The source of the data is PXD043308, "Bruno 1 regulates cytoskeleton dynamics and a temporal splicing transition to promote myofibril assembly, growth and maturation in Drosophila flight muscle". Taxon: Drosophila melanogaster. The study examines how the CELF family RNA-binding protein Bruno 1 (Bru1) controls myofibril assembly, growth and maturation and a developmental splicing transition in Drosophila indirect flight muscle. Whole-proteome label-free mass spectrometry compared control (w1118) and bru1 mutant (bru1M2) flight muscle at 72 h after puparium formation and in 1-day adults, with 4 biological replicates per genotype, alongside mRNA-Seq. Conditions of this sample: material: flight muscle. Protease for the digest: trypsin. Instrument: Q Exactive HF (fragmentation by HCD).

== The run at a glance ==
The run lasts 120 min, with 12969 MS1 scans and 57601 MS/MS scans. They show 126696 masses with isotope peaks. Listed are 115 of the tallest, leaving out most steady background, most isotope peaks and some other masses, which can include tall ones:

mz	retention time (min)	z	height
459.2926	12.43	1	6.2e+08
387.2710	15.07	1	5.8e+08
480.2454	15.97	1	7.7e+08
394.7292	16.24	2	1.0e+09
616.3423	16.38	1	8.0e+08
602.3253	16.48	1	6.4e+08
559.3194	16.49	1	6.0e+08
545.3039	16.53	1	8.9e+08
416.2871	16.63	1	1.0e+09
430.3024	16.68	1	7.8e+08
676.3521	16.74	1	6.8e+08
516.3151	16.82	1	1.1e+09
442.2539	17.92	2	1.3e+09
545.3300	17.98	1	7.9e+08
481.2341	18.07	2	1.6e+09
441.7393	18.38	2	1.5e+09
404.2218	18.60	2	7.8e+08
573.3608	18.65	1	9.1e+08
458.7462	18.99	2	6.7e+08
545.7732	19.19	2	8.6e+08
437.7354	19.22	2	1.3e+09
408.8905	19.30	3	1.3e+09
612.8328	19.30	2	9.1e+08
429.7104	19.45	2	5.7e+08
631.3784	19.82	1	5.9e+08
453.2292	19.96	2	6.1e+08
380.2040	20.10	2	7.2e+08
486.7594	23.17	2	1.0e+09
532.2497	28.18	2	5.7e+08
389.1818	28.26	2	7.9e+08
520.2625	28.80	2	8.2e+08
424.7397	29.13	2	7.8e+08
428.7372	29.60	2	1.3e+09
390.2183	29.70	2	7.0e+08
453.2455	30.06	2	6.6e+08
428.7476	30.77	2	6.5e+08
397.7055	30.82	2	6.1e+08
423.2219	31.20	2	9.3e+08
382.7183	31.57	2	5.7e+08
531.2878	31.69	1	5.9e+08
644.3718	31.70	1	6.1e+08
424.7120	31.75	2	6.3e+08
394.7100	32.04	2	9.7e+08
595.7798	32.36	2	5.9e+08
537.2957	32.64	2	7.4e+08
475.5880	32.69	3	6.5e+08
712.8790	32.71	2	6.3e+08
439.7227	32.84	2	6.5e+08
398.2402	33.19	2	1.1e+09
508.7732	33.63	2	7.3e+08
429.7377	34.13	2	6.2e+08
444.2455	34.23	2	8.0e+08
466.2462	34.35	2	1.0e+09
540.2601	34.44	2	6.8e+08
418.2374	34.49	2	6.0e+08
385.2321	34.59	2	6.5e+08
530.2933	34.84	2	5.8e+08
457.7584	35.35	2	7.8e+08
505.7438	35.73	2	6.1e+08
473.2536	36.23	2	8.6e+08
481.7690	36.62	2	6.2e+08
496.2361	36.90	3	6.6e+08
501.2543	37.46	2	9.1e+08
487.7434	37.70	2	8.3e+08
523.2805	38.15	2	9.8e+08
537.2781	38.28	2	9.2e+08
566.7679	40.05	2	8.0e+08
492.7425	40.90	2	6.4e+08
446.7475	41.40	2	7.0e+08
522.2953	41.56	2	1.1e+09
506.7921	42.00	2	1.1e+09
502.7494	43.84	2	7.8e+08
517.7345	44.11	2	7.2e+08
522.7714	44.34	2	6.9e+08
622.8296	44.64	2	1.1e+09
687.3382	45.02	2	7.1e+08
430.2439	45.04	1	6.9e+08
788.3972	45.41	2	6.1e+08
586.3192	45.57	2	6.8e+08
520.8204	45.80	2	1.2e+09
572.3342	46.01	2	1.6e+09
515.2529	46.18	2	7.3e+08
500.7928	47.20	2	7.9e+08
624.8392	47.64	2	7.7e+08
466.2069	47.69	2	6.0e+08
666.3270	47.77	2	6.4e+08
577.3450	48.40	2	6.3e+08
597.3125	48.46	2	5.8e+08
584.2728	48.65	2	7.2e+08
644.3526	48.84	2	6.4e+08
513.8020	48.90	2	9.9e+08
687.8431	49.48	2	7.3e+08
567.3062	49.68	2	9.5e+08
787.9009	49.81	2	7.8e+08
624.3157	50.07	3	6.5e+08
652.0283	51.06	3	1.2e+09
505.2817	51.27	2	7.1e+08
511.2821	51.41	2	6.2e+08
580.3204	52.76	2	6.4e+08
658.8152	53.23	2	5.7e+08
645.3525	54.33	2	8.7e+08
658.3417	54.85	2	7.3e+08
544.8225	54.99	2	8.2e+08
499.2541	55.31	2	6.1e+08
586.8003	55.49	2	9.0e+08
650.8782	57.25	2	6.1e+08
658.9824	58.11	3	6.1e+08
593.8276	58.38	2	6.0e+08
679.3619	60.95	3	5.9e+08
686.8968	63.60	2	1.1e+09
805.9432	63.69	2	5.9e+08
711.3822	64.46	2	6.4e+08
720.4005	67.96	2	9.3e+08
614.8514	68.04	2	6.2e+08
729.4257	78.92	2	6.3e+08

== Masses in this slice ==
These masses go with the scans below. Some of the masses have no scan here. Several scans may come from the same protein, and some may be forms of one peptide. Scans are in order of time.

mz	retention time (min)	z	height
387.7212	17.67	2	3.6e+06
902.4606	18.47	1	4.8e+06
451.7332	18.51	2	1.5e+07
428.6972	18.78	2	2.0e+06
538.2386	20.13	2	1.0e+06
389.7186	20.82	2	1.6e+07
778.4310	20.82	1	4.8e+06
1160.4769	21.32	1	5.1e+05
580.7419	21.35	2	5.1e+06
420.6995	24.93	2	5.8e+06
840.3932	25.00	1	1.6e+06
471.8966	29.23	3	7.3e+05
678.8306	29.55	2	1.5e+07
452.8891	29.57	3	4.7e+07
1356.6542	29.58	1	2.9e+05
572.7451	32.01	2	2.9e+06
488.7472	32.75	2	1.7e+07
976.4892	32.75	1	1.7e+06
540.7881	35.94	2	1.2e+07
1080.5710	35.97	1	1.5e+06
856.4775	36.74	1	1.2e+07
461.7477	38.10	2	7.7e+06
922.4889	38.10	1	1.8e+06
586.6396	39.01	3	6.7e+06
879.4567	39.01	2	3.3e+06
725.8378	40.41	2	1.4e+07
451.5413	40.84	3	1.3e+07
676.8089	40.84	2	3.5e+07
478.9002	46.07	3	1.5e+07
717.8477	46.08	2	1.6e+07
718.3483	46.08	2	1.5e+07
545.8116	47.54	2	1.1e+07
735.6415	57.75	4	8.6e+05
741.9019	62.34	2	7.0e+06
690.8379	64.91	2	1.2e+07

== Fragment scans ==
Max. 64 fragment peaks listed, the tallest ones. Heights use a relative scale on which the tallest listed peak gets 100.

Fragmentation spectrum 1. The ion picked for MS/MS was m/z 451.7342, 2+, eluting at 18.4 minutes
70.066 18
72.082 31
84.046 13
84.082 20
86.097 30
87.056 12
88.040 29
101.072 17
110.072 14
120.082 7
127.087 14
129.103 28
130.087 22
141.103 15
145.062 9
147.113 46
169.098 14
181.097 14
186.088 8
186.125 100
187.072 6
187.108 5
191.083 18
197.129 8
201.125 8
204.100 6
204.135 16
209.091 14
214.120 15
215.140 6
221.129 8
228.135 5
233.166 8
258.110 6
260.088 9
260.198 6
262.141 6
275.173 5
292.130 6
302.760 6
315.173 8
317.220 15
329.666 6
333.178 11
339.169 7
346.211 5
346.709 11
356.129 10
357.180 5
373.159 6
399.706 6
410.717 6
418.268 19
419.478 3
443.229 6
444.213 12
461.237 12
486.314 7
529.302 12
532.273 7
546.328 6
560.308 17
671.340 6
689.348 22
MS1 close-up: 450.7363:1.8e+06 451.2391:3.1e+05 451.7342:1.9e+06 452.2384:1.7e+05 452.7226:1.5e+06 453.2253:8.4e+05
Marked peaks:
y1 +K: 147.113
y2 +G: 204.135
y3 +E: 333.178
y4 +Q: 461.237
y5 +V: 560.308
y6 +E: 689.348
b2 +NV: 214.120
y1-H2O: 129.103
y1-NH3: 130.087
y2-NH3: 187.108
y4-H2O: 443.229
y4-NH3: 444.213
y6-H2O: 671.340
a1: 87.056
a2: 186.125
int EVQ-H2O: 339.169
int EVQ: 357.180
immonium V: 72.082
immonium E-H2O: 84.046
immonium K-NH3: 84.082
immonium Q: 101.072
Shortlist:
  NVEVQEGK	0.99
Protein: Protein Obscurin (Obsc, A8DYP0)

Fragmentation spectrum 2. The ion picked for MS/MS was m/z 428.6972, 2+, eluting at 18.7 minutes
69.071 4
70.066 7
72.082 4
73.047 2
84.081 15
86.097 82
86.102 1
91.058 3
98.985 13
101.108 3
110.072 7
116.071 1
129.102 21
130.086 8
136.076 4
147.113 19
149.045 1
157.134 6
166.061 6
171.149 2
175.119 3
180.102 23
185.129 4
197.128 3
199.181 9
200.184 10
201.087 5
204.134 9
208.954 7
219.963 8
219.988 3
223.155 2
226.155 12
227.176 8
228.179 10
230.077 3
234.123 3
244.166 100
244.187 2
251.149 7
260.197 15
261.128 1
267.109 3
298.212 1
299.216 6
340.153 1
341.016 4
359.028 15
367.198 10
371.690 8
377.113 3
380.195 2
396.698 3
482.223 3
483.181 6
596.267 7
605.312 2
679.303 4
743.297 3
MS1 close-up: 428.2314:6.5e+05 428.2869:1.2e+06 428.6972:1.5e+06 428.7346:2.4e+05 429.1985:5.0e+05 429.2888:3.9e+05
Marked peaks:
y1 +K: 147.113
y2 +G: 204.134
y3 +Y: 367.198
y4 +D: 482.223
y5 +N: 596.267
y6 +M(ox): 743.297
b2 +IM(ox): 261.128
y1-H2O: 129.102
y1-NH3: 130.086
y6-CH4SO: 679.303
b2-CH4SO: 197.128
precursor-CH4SO 2+: 396.698
int M(ox)ND: 377.113
immonium K-NH3: 84.081
immonium L/I: 86.097
immonium K: 101.108
immonium Y: 136.076
Shortlist:
  IM(ox)NDYGK	0.99
Protein: Protein Obscurin (Obsc, A8DYP0)

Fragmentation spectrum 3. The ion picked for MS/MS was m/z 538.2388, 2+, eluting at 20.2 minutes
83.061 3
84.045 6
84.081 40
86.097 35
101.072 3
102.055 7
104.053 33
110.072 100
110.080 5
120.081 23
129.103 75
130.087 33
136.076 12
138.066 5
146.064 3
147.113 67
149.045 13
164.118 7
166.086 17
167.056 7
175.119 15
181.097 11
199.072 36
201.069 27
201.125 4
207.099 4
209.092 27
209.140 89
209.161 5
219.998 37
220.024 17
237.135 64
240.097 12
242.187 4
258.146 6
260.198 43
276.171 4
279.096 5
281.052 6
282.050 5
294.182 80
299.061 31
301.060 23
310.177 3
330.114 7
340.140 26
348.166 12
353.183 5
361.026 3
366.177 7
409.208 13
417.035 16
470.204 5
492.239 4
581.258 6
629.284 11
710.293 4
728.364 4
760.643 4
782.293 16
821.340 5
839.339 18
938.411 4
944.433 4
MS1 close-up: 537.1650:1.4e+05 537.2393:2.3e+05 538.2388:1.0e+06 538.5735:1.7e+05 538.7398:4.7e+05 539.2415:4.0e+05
Marked peaks:
y1 +K: 147.113
y2 +F: 294.182
y3 +D: 409.208
y5 +GN(deam): 581.258
y6 +E: 710.293
y7 +E: 839.339
y8 +V: 938.411
b2 +HV: 237.135
b3 +E: 366.177
b7: 782.293
y1-H2O: 129.103
y1-NH3: 130.087
y2-H2O: 276.171
y7-H2O: 821.340
b3-H2O: 348.166
a2: 209.140
immonium E-H2O: 84.045
immonium K-NH3: 84.081
immonium E: 102.055
immonium H: 110.072
immonium F: 120.081
Shortlist:
  HVEEGN(deam)DFK	0.98
Protein: Protein Obscurin (Obsc, A8DYP0)

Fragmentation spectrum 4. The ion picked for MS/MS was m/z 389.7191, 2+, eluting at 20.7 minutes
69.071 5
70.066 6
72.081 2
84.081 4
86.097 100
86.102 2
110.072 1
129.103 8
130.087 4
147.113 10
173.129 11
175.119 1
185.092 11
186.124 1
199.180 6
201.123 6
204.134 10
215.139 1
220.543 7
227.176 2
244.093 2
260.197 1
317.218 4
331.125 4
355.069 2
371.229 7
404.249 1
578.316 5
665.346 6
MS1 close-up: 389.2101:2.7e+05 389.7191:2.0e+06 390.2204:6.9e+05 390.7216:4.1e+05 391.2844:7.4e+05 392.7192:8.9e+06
Marked peaks:
y1 +K: 147.113
y2 +G: 204.134
y3 +I: 317.218
y4 +S: 404.249
y6 +SS: 578.316
y7 +S: 665.346
b2 +IS: 201.123
y1-H2O: 129.103
y1-NH3: 130.087
y2-H2O: 186.124
a2: 173.129
immonium K-NH3: 84.081
immonium L/I: 86.097
Shortlist:
  ISSSSIGK	0.99
Protein: Protein Obscurin (Obsc, A8DYP0)

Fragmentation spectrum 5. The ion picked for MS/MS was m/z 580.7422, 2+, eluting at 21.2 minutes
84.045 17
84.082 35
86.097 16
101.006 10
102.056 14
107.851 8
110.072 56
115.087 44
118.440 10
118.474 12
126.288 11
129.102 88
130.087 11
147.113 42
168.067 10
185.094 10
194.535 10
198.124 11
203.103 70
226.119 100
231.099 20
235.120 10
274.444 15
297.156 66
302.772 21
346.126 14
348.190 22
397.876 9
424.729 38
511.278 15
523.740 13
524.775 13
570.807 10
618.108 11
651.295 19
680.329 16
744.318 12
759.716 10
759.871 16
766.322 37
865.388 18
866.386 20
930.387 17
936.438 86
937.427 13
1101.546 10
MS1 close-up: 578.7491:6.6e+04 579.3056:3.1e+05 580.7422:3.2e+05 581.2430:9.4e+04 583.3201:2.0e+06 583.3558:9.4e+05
Marked peaks:
y1 +K: 147.113
y6: 744.318
y8 +DA: 930.387
b2 +TE: 231.099
b3 +D: 346.126
y1-H2O: 129.102
y1-NH3: 130.087
y6-CH4SO: 680.329
a2: 203.103
immonium E-H2O: 84.045
immonium K-NH3: 84.082
immonium E: 102.056
Shortlist:
  TEDAGTYEM(ox)K	0.90
Protein: Protein Obscurin (Obsc, A8DYP0)

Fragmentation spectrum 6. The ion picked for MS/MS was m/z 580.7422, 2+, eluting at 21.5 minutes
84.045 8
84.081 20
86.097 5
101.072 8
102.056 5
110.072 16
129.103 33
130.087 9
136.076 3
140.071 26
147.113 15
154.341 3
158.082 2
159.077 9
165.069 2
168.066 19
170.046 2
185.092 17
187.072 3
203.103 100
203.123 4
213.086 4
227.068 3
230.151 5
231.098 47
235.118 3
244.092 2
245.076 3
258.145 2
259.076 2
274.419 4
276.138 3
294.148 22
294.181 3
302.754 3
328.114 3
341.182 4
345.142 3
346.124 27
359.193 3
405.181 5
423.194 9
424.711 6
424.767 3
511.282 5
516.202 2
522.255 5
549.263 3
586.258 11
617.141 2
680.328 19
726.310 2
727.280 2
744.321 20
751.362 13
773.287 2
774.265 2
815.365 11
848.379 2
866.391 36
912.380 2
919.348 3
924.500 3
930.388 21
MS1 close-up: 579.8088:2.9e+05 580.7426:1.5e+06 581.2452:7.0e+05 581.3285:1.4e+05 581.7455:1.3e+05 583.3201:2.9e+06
Same precursor as scan 5 and at about the same time. Recurring here: that scan's b2, b3, y1, y6 and y8.
Marked peaks:
y1 +K: 147.113
y2 +M(ox): 294.148
y3 +E: 423.194
y4 +Y: 586.258
y6 +GT: 744.321
y7 +A: 815.365
y8 +D: 930.388
b2 +TE: 231.098
b3 +D: 346.124
y1-H2O: 129.103
y1-NH3: 130.087
y2-CH4SO: 230.151
y2-H2O: 276.138
y3-CH4SO: 359.193
y3-H2O: 405.181
y4-CH4SO: 522.255
y6-CH4SO: 680.328
y6-H2O: 726.310
y7-CH4SO: 751.362
y8-CH4SO: 866.391
y8-H2O: 912.380
b2-H2O: 213.086
b3-H2O: 328.114
a2: 203.103
int GT: 159.077
int DA: 187.072
int ED-H2O: 227.068
int DAG: 244.092
int ED: 245.076
int DAGT: 345.142
immonium E-H2O: 84.045
immonium K-NH3: 84.081
immonium E: 102.056
immonium Y: 136.076
Shortlist:
  TEDAGTYEM(ox)K	0.99
Protein: Protein Obscurin (Obsc, A8DYP0)

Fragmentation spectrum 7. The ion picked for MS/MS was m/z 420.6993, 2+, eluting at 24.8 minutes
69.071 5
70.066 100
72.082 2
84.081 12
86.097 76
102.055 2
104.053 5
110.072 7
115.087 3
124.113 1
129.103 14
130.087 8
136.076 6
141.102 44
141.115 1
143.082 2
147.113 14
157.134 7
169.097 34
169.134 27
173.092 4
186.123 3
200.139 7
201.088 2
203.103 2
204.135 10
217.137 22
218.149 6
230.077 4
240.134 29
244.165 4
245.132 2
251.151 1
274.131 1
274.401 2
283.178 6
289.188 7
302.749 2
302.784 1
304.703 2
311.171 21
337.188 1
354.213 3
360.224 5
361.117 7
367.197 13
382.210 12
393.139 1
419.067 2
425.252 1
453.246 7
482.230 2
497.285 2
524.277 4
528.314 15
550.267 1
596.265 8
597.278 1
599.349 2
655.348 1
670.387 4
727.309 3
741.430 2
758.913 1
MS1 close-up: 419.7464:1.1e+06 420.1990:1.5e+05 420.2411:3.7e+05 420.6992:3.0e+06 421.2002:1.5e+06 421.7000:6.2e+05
Against scan 2, this peptide measures about 16.00 Da lighter. Shared peaks include scan 2's y1, y2, y3, y4 and y5. Moved by the same mass: that scan's b2 to 245.132, y6 to 727.309.
Marked peaks:
y1 +K: 147.113
y2 +G: 204.135
y3 +Y: 367.197
y4 +D: 482.230
y5 +N: 596.265
y6 +M: 727.309
b2 +IM: 245.132
y1-H2O: 129.103
y1-NH3: 130.087
y2-H2O: 186.123
a2: 217.137
int MND: 361.117
int NDY: 393.139
immonium K-NH3: 84.081
immonium L/I: 86.097
immonium M: 104.053
immonium Y: 136.076
Shortlist:
  IMNDYGK	0.99
Protein: Protein Obscurin (Obsc, A8DYP0)

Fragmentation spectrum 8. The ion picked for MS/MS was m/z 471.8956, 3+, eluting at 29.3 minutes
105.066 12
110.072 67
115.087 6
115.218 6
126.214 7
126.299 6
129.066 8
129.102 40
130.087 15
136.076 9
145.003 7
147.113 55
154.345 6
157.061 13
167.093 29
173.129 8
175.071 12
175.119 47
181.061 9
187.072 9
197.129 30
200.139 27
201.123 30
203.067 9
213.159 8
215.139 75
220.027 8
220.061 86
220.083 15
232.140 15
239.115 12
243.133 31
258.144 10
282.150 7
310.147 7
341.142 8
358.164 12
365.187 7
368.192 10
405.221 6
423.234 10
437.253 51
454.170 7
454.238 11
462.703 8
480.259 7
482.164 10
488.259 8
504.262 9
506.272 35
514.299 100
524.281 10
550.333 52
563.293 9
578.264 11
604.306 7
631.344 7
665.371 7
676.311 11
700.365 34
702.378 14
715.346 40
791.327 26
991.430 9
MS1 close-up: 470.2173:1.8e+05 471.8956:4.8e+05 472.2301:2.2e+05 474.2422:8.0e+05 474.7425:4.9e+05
Marked peaks:
y1 +K: 147.113
y3 +H(cam)Y: 504.262
y5 +GD: 676.311
y6 +D: 791.327
y8 +TV: 991.430
b2 +HT: 239.115
b3 +A: 310.147
b4 +I: 423.234
b5 +T: 524.281
y1-H2O: 129.102
y1-NH3: 130.087
b4-H2O: 405.221
b5-H2O: 506.272
int DGDH(cam): 482.164
immonium H: 110.072
immonium Y: 136.076
Shortlist:
  HTAITVDGDH(cam)YK	0.70
Protein: Protein Obscurin (Obsc, A8DYP0), if the peptide is right

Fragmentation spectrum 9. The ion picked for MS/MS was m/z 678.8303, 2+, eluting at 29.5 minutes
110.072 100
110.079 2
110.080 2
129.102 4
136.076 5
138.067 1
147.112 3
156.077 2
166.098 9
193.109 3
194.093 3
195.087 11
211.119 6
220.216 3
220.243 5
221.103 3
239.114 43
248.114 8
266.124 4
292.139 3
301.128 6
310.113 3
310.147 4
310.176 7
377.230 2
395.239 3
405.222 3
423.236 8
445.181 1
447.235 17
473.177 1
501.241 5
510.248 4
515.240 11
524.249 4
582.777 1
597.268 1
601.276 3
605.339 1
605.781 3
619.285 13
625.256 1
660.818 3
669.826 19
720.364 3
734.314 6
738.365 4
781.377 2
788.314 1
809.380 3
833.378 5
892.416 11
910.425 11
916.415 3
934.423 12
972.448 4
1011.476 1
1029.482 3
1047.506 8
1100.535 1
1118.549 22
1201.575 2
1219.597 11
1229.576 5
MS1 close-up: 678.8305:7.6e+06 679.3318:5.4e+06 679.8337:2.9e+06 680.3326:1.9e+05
Marked peaks:
y1 +K: 147.112
y2 +Y: 310.176
y3 +H: 447.235
y5 +GD: 619.285
y6 +D: 734.314
y7 +V: 833.378
y8 +T: 934.423
y10 +AI: 1118.549
y11 +T: 1219.597
b2 +HT: 239.114
b3 +A: 310.147
b4 +I: 423.236
b9: 910.425
b10 2+ +H: 524.249
b11 2+ +Y: 605.781
y1-H2O: 129.102
y5-H2O: 601.276
y8-H2O: 916.415
y10-H2O: 1100.535
y11-H2O: 1201.575
b2-H2O: 221.103
b3-H2O: 292.139
b4-H2O: 405.222
b6-H2O: 605.339
b7-H2O: 720.364
b9-H2O: 892.416
b10-H2O: 1029.482
b10-H2O 2+: 515.240
a2: 211.119
a4: 395.239
precursor-H2O 2+: 669.826
int HY: 301.128
int GDH: 310.113
int GDHY: 473.177
immonium H: 110.072
immonium Y: 136.076
Shortlist:
  HTAITVDGDHYK	0.99
Protein: Protein Obscurin (Obsc, A8DYP0)

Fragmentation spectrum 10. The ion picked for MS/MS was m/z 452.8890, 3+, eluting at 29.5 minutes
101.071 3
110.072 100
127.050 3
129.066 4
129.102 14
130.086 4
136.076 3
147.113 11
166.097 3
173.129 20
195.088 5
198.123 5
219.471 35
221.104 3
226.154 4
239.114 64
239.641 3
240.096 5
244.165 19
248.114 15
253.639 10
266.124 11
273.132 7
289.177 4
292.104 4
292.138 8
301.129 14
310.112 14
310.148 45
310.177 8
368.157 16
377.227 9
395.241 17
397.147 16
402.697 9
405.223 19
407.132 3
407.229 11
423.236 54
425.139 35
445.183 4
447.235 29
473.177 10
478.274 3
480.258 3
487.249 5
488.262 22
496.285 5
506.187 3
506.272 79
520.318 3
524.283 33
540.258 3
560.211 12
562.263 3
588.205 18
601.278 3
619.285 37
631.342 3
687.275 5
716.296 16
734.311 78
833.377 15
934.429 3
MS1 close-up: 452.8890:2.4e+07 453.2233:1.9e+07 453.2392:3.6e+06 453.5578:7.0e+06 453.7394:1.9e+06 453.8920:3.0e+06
Same neutral mass as scan 9, in a different charge state and at about the same time. The peaks in common include scan 9's b4, y1, y2, y3, y5, y6, y7 and y8.
Marked peaks:
y1 +K: 147.113
y2 +Y: 310.177
y3 +H: 447.235
y4 +D: 562.263
y5 +G: 619.285
y6 +D: 734.311
y7 +V: 833.377
y8 +T: 934.429
b2 +HT: 239.114
b3 +A: 310.148
b4 +I: 423.236
b5 +T: 524.283
y1-H2O: 129.102
y1-NH3: 130.086
y5-H2O: 601.278
y6-H2O: 716.296
b2-H2O: 221.104
b3-H2O: 292.138
b4-H2O: 405.223
b5-H2O: 506.272
b5-H2O 2+: 253.639
a4: 395.241
a5: 496.285
int HY: 301.129
int GDH: 310.112
int DGDH: 425.139
int GDHY: 473.177
immonium H: 110.072
immonium Y: 136.076
Shortlist:
  HTAITVDGDHYK	0.99
Protein: Protein Obscurin (Obsc, A8DYP0)

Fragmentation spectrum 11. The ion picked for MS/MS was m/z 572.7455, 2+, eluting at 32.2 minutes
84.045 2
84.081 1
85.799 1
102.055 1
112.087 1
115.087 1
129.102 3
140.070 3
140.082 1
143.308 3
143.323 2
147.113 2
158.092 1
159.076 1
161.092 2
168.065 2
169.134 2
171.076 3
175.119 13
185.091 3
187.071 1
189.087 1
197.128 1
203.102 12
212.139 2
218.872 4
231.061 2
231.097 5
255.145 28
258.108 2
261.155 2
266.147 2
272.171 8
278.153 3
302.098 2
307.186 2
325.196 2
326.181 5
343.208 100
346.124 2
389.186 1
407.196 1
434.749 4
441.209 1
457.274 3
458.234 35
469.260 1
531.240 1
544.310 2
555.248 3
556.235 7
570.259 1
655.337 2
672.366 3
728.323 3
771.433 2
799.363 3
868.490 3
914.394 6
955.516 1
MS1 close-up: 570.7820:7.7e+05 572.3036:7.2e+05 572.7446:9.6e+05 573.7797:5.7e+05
Compared with scan 5, the neutral mass is about 15.99 Da lighter. The peaks in common include that scan's b2, b3 and y1. Shifted by that mass: that scan's y6 to 728.323, y8 to 914.394.
Marked peaks:
y1 +K: 147.113
y2 +M: 278.153
y3 +E: 407.196
y4 +Y: 570.259
y6 +GT: 728.323
y7 +A: 799.363
y8 +D: 914.394
b2 +TE: 231.097
b3 +D: 346.124
y1-H2O: 129.102
y3-H2O: 389.186
a2: 203.102
immonium E-H2O: 84.045
immonium K-NH3: 84.081
immonium E: 102.055
Shortlist:
  TEDAGTYEMK	0.90
Protein: Protein Obscurin (Obsc, A8DYP0)
Likely also present: TSSPVQSPVNK (2+, m/z 572.30): b2 189.087, y2 261.155, y4 457.274, y5 544.310, y6 672.366, y7 771.433, y8 868.490, y9 955.516

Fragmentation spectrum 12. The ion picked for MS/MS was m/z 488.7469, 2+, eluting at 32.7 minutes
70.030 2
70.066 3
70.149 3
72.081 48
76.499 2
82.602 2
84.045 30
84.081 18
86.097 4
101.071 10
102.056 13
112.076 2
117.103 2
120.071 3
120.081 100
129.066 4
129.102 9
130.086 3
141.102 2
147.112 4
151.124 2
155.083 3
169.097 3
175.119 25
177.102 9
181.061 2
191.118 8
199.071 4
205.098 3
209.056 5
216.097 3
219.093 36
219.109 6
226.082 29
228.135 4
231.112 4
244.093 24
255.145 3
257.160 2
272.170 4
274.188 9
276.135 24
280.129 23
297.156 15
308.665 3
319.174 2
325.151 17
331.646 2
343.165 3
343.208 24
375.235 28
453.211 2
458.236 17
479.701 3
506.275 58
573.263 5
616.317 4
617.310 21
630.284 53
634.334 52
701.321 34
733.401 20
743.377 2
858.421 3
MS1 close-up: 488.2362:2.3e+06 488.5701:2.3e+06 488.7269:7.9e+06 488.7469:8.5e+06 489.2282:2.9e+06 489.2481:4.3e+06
Marked peaks:
y1 +R: 175.119
y2 +V: 274.188
y3 +T: 375.235
y4 +M: 506.275
y5 +Q: 634.334
y6 +V: 733.401
b2 +EN: 244.093
b3 +V: 343.165
y2-NH3: 257.160
y5-NH3: 617.310
y5-H2O 2+: 308.665
b2-H2O: 226.082
b3-H2O: 325.151
b4-H2O: 453.211
a1: 102.056
a2: 216.097
int VQ: 228.135
immonium V: 72.081
immonium E-H2O: 84.045
immonium Q: 101.071
Shortlist:
  ENVQMTVR	0.99
Protein: Protein Obscurin (Obsc, A8DYP0)

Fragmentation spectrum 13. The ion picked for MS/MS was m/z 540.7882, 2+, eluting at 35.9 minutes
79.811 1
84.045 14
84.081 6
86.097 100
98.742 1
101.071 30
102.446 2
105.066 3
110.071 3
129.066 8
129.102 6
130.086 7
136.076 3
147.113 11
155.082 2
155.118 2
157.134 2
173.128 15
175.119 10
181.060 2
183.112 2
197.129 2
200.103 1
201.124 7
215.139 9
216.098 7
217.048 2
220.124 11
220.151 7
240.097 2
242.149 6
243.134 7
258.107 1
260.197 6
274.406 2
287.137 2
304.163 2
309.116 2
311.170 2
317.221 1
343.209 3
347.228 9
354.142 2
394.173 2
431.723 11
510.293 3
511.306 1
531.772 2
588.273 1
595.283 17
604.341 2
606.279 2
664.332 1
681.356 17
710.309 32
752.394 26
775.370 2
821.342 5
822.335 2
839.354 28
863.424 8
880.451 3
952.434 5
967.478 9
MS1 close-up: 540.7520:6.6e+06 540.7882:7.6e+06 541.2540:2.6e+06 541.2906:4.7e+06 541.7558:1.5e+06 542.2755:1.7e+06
Marked peaks:
y1 +K: 147.113
y2 +I: 260.197
y3 +S: 347.228
y4 +Y: 510.293
y6 +GN: 681.356
y7 +A: 752.394
y8 +Q: 880.451
y9 +S: 967.478
b2 +LS: 201.124
y1-H2O: 129.102
y1-NH3: 130.086
y6-NH3: 664.332
y8-NH3: 863.424
y8-H2O 2+: 431.723
b2-H2O: 183.112
b3-H2O: 311.170
a2: 173.128
int AG: 129.066
int QA: 200.103
int SQ: 216.098
int SQA: 287.137
immonium Q-NH3: 84.045
immonium K-NH3: 84.081
immonium L/I: 86.097
immonium Q: 101.071
immonium Y: 136.076
Shortlist:
  LSQAGNYSIK	0.99
Protein: Protein Obscurin (Obsc, A8DYP0)

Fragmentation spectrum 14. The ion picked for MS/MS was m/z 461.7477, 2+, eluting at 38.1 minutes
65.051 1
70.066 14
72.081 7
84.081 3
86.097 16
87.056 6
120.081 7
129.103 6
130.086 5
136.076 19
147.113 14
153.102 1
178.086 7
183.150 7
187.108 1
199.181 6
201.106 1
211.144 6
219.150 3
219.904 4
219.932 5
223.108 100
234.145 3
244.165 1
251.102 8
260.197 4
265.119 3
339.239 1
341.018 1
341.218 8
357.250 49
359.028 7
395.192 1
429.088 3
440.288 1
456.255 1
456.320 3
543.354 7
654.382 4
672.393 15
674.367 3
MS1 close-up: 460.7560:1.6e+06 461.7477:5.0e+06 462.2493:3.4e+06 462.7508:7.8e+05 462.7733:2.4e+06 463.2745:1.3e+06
Marked peaks:
y1 +K: 147.113
y2 +L: 260.197
y3 +P: 357.250
y4 +V: 456.320
y5 +S: 543.354
y6 +E: 672.393
b2 +SY: 251.102
y1-H2O: 129.103
y1-NH3: 130.086
y3-H2O: 339.239
y6-H2O: 654.382
a2: 223.108
int PL-CO: 183.150
int SV: 187.108
int PL: 211.144
immonium P: 70.066
immonium V: 72.081
immonium K-NH3: 84.081
immonium L/I: 86.097
immonium Y: 136.076
Shortlist:
  SYESVPLK	0.99
Protein: Protein Obscurin (Obsc, A8DYP0)

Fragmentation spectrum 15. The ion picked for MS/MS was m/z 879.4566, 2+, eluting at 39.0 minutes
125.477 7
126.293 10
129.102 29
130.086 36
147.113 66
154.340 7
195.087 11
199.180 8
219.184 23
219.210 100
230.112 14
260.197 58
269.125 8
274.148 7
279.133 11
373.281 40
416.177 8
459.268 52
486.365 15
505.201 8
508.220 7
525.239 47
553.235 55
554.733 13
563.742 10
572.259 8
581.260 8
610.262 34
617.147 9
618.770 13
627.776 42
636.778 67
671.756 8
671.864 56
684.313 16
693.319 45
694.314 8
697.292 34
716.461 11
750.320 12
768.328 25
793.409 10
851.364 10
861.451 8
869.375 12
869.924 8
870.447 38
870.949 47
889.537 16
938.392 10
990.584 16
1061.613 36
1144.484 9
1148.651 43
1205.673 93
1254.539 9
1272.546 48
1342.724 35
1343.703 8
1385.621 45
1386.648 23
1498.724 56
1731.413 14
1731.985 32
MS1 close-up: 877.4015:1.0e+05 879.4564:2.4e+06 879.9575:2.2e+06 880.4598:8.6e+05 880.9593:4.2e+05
Marked peaks:
y1 +K: 147.113
y2 +I: 260.197
y3 +L: 373.281
y4 +L: 486.365
y8: 889.537
y9 +T: 990.584
y10 +A: 1061.613
y11 +S: 1148.651
y12 +G: 1205.673
y13 +H: 1342.724
y13 2+: 671.864
y15 2+ +NE: 793.409
b4: 416.177
b5 +H: 553.235
b6 +G: 610.262
b7 +S: 697.292
b8 +A: 768.328
b9 +T: 869.375
b12 +SST: 1144.484
b13 +Q: 1272.546
b13 2+: 636.778
b14 +L: 1385.621
b14 2+: 693.319
b15 +L: 1498.724
y1-H2O: 129.102
y1-NH3: 130.086
b3-H2O: 269.125
b8-H2O: 750.320
b9-H2O: 851.364
b10-H2O: 938.392
b12-H2O 2+: 563.742
b13-H2O: 1254.539
b13-H2O 2+: 627.776
b14-H2O 2+: 684.313
a5: 525.239
precursor-H2O 2+: 870.447
precursor-NH3 2+: 870.949
int HG: 195.087
int TQ: 230.112
Shortlist:
  ATNEHGSATSSTQLLIK	0.99
Protein: Protein Obscurin (Obsc, A8DYP0)

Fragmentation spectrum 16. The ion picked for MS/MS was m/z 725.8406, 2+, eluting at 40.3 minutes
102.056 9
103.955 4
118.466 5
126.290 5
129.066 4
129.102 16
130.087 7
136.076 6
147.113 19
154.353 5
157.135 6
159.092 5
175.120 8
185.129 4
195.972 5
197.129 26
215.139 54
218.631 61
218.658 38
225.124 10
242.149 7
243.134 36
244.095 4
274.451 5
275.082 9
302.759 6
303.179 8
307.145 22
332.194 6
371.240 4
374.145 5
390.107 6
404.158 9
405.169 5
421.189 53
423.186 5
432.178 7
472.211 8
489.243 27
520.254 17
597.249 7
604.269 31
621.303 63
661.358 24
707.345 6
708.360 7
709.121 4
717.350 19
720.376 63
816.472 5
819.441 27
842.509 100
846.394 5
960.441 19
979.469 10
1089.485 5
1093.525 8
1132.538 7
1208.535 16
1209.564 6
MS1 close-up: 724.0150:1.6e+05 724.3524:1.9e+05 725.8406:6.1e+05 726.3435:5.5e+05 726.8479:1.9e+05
Marked peaks:
y1 +K: 147.113
y2 +C(cam): 307.145
y3 +N: 421.189
y4 +V: 520.254
y5 +T: 621.303
y6 +V: 720.376
y7 +V: 819.441
y8 +C(cam): 979.469
y9 +N: 1093.525
y10 +D: 1208.535
b2 +LE: 243.134
b4 +DN: 472.211
y1-H2O: 129.102
y1-NH3: 130.087
y3-NH3: 404.158
y5-NH3: 604.269
b2-H2O: 225.124
a2: 215.139
int NC(cam): 275.082
int DNC(cam): 390.107
immonium E: 102.056
Shortlist:
  LEDNC(cam)VVTVNC(cam)K	0.99
Protein: Protein Obscurin (Obsc, A8DYP0)

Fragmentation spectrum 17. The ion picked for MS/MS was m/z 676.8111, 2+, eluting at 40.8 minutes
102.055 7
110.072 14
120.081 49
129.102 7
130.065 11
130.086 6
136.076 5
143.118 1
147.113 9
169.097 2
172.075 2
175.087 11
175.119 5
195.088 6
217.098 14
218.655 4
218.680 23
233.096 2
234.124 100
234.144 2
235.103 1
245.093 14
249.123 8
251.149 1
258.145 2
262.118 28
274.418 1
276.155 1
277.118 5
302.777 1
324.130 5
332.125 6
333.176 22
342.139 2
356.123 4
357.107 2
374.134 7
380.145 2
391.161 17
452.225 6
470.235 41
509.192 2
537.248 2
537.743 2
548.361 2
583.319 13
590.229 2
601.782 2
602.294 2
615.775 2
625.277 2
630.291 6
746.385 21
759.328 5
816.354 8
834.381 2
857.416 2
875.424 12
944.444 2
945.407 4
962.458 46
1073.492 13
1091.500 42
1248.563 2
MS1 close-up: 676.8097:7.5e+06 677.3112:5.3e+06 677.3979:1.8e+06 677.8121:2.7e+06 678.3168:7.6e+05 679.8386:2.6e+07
Marked peaks:
y1 +K: 147.113
y2 +E: 276.155
y3 +G: 333.176
y4 +H: 470.235
y5 +I: 583.319
y6 +Y: 746.385
y7 +E: 875.424
y8 +S: 962.458
y9 +E: 1091.500
b2 +NF: 262.118
b3 +E: 391.161
y1-H2O: 129.102
y1-NH3: 130.086
y2-H2O: 258.145
y4-H2O: 452.225
y7-H2O: 857.416
y8-H2O: 944.444
y9-H2O: 1073.492
y9-H2O 2+: 537.248
y9-NH3 2+: 537.743
b2-NH3: 245.093
b3-NH3: 374.134
a2: 234.124
int HG: 195.088
int FE-CO: 249.123
int IH: 251.149
int FE: 277.118
int HGE: 324.130
int SEY: 380.145
immonium E: 102.055
immonium H: 110.072
immonium F: 120.081
immonium Y: 136.076
Shortlist:
  NFESEYIHGEK	0.99
Protein: Protein Obscurin (Obsc, A8DYP0)

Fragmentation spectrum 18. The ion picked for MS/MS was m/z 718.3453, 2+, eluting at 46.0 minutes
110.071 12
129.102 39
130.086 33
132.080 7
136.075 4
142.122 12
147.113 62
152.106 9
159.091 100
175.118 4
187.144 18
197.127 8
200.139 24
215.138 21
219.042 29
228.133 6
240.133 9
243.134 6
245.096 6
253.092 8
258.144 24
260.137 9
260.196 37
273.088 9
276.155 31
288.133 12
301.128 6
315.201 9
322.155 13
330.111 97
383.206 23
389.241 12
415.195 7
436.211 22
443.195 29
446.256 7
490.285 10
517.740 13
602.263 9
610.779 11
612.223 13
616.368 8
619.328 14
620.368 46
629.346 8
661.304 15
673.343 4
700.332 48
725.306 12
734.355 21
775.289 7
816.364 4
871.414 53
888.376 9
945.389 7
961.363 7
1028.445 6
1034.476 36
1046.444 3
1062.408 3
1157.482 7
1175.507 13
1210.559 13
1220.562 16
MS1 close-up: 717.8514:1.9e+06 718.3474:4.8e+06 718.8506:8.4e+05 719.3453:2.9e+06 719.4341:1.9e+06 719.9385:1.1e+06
Marked peaks:
y1 +K: 147.113
y2 +I: 260.196
y3 +E: 389.241
y4 +T: 490.285
y5 +E: 619.328
y6 +D: 734.355
y7 +H: 871.414
y7 2+: 436.211
y8 +Y: 1034.476
y8 2+: 517.740
y9 +W: 1220.562
y9 2+: 610.779
y10 2+ +T: 661.304
b2 +LT: 215.138
b6: 816.364
b9 +ETE: 1175.507
y1-H2O: 129.102
y1-NH3: 130.086
y9-NH3 2+: 602.263
b2-H2O: 197.127
b3-H2O: 383.206
b8-H2O: 1028.445
b9-H2O: 1157.482
a2: 187.144
int EI: 243.134
int HD: 253.092
int TW-CO: 260.137
int TW: 288.133
int YH: 301.128
immonium H: 110.071
immonium Y: 136.075
immonium W: 159.091
Shortlist:
  LTWYHDETEIK picked at isotope +1	0.90
Protein: Protein Obscurin (Obsc, A8DYP0)

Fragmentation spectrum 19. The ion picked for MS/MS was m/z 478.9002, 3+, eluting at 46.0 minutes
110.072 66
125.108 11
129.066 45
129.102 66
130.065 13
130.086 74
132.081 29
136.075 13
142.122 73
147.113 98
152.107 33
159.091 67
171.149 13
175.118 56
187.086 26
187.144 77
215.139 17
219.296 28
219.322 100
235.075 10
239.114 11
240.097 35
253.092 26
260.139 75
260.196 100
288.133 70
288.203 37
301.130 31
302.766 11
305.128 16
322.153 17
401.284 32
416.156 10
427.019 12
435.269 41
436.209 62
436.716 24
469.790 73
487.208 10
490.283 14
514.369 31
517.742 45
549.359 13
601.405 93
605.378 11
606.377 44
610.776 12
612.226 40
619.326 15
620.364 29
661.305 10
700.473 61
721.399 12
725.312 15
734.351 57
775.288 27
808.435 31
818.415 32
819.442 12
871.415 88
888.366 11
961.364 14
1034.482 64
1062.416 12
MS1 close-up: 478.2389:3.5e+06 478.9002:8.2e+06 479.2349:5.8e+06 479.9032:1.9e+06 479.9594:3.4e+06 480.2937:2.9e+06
Marked peaks:
y1 +K: 147.113
y2 +I: 260.196
y4 +TE: 490.283
y5 +E: 619.326
y6 +D: 734.351
y7 +H: 871.415
y7 2+: 436.209
y8 +Y: 1034.482
y8 2+: 517.742
y9 2+ +W: 610.776
y10 2+ +T: 661.305
b2 +LT: 215.139
y1-H2O: 129.102
y1-NH3: 130.086
a2: 187.144
int YHD: 416.156
int WYH: 487.208
immonium H: 110.072
immonium Y: 136.075
immonium W: 159.091
Shortlist:
  LTWYHDETEIK	0.99
Protein: Protein Obscurin (Obsc, A8DYP0)
Likely also present: QQVSLLIR (2+, m/z 478.80): y1 175.118, y2 288.203, y3 401.284, y4 514.369, y5 601.405, y6 700.473

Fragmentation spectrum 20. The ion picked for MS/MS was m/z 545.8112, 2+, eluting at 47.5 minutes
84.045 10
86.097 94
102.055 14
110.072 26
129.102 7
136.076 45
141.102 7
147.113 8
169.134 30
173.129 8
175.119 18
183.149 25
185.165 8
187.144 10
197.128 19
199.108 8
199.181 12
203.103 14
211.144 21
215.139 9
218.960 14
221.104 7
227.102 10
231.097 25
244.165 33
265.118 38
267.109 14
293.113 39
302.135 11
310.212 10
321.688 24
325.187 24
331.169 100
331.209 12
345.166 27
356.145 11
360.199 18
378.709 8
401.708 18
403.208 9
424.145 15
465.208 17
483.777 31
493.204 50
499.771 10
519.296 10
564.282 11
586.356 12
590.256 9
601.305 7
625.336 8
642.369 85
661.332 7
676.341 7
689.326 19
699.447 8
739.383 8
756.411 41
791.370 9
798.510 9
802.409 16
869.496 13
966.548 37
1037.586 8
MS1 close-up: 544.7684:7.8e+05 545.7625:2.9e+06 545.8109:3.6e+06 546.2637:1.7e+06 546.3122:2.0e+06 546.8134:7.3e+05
Marked peaks:
y1 +K: 147.113
y2 +P: 244.165
y6: 586.356
y8 +VI: 798.510
b2 +YE: 293.113
y1-H2O: 129.102
a2: 265.118
immonium E-H2O: 84.045
immonium L/I: 86.097
immonium E: 102.055
immonium Y: 136.076
Shortlist:
  YEVIATGIPK	0.75
Protein: Protein Obscurin (Obsc, A8DYP0), if the peptide is right

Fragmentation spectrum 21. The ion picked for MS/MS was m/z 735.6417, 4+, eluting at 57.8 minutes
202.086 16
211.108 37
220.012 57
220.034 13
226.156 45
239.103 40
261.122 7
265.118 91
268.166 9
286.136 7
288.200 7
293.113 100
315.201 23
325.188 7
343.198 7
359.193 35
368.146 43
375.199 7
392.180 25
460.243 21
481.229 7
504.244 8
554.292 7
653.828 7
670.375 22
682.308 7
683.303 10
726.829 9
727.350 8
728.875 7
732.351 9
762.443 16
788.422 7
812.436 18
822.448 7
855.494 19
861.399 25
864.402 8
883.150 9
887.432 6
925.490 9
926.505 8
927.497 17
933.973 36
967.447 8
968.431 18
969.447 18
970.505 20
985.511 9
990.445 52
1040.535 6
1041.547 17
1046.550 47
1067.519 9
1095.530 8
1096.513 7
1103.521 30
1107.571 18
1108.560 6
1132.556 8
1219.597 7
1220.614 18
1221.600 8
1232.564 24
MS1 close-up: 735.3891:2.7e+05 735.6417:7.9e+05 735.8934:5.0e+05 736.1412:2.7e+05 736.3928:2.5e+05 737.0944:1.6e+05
Marked peaks:
y3 +PDK: 359.193
y4 +T: 460.243
y6 +PI: 670.375
y8 +GK: 855.494
y9 +D: 970.505
y10 +H: 1107.571
y10 2+: 554.292
y12 2+ +WY: 728.875
y16 2+: 933.973
y18 2+ +PK: 1046.550
y21 3+ +TGI: 788.422
b2 +YE: 293.113
b3 +V: 392.180
b9-H2O: 926.505
a2: 265.118
int GIP: 268.166
int IATG: 343.198
Shortlist:
  YEVIATGIPKPEAIWYHDGKPITPDK picked at isotope +1	0.90
Protein: Protein Obscurin (Obsc, A8DYP0)

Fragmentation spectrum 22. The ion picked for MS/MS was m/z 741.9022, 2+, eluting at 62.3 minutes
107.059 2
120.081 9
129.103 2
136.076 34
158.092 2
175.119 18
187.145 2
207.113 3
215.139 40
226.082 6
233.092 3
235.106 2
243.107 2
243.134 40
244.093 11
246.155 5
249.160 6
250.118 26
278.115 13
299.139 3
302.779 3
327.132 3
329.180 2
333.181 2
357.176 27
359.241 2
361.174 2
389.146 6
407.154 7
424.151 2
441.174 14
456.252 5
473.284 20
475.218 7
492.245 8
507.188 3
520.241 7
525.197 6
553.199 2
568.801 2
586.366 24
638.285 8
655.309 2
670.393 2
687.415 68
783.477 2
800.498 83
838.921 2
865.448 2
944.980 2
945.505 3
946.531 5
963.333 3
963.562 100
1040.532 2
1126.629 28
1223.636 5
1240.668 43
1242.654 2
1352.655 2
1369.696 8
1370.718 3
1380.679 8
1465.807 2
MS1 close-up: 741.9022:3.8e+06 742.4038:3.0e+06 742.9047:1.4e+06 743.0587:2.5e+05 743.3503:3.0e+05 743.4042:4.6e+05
Marked peaks:
y1 +R: 175.119
y2 +A: 246.155
y3 +L: 359.241
y4 +N: 473.284
y5 +L: 586.366
y6 +T: 687.415
y7 +L: 800.498
y8 +Y: 963.562
y9 +Y: 1126.629
y10 +N: 1240.668
y11 +E: 1369.696
b2 +IE: 243.134
b3 +N: 357.176
b4 +Y: 520.241
y1-NH3: 158.092
y4-NH3: 456.252
y6-NH3: 670.393
y7-NH3: 783.477
y8-NH3: 946.531
y10-NH3: 1223.636
a2: 215.139
a3: 329.180
a4: 492.245
int EN-H2O: 226.082
int EN: 244.093
int NY-CO: 250.118
int NY: 278.115
int YY-CO: 299.139
int YY: 327.132
int ENY-H2O: 389.146
int ENY: 407.154
int NYY: 441.174
immonium Y: 136.076
Shortlist:
  IENYYLTLNLAR	0.99
Protein: Protein Obscurin (Obsc, A8DYP0)

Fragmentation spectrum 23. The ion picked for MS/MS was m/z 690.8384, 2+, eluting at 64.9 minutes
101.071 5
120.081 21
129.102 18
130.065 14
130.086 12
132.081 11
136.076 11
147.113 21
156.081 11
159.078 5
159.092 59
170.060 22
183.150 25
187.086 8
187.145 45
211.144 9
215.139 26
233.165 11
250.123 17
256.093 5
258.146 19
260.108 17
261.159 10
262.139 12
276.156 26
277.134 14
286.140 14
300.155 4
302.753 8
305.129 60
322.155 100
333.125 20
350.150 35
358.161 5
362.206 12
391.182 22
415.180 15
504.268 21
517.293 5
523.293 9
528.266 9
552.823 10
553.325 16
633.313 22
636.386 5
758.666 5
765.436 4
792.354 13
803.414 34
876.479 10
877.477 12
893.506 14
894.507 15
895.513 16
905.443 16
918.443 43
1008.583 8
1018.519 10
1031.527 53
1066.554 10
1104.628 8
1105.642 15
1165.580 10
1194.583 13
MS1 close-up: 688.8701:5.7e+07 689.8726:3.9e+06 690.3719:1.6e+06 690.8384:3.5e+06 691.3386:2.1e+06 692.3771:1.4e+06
Marked peaks:
y1 +K: 147.113
y2 +E: 276.156
y3 +D: 391.182
y4 +I: 504.268
y5 +E: 633.313
y7 +GI: 803.414
y8 +D: 918.443
y9 +I: 1031.527
y10 +Y: 1194.583
b2 +WY: 350.150
y1-H2O: 129.102
y1-NH3: 130.086
y2-H2O: 258.146
a2: 322.155
int IDG: 286.140
int GIE: 300.155
int EID: 358.161
int DGIE: 415.180
immonium Y: 136.076
immonium W: 159.092
Shortlist:
  WYIDGIEIDEK	0.99
Protein: Protein Obscurin (Obsc, A8DYP0)

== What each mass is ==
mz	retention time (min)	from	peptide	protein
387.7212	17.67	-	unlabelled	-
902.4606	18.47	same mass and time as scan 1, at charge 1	NVEVQEGK	Obsc
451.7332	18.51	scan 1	NVEVQEGK	Obsc
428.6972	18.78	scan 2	IM(ox)NDYGK	Obsc
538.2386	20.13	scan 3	HVEEGN(deam)DFK	Obsc
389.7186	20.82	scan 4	ISSSSIGK	Obsc
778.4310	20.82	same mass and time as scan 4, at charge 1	ISSSSIGK	Obsc
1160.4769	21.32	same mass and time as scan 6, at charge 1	TEDAGTYEM(ox)K	Obsc
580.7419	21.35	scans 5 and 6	TEDAGTYEM(ox)K	Obsc
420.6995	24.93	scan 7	IMNDYGK	Obsc
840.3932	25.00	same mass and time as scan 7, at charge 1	IMNDYGK	Obsc
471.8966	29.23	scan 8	HTAITVDGDH(cam)YK (uncertain)	Obsc, if the peptide is right
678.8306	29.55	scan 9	HTAITVDGDHYK	Obsc
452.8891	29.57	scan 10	HTAITVDGDHYK	Obsc
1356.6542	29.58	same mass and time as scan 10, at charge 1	HTAITVDGDHYK	Obsc
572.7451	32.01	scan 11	TEDAGTYEMK	Obsc
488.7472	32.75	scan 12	ENVQMTVR	Obsc
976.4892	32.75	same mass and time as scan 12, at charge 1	ENVQMTVR	Obsc
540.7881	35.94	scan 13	LSQAGNYSIK	Obsc
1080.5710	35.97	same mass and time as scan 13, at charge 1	LSQAGNYSIK	Obsc
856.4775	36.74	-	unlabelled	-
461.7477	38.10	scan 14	SYESVPLK	Obsc
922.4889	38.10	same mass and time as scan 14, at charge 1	SYESVPLK	Obsc
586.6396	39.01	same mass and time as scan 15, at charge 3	ATNEHGSATSSTQLLIK	Obsc
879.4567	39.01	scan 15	ATNEHGSATSSTQLLIK	Obsc
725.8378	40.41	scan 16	LEDNC(cam)VVTVNC(cam)K	Obsc
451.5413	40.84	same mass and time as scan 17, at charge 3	NFESEYIHGEK	Obsc
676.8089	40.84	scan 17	NFESEYIHGEK	Obsc
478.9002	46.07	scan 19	LTWYHDETEIK	Obsc
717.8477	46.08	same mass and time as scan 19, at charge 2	LTWYHDETEIK	Obsc
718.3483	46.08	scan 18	LTWYHDETEIK picked at isotope +1	Obsc
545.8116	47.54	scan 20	YEVIATGIPK (uncertain)	Obsc, if the peptide is right
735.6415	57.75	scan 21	YEVIATGIPKPEAIWYHDGKPITPDK picked at isotope +1	Obsc
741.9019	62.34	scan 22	IENYYLTLNLAR	Obsc
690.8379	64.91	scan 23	WYIDGIEIDEK	Obsc

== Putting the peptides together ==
- Scans 1, 2, 3, 4, 5, 6, 7, 9, 10, 11, 12, 13, 14, 15, 16, 17, 18, 19, 21, 22 and 23: 16 peptides of Protein Obscurin (Obsc, A8DYP0). These scans cover residues 1454-1461, 1475-1484, 1509-1527, 1536-1546, 1580-1596, 1633-1643, 1649-1657, 1675-1693, 1702-1709, 1749-1770 and 1827-1872 of its 4218 residues. Scans 8 and 20 may belong here too.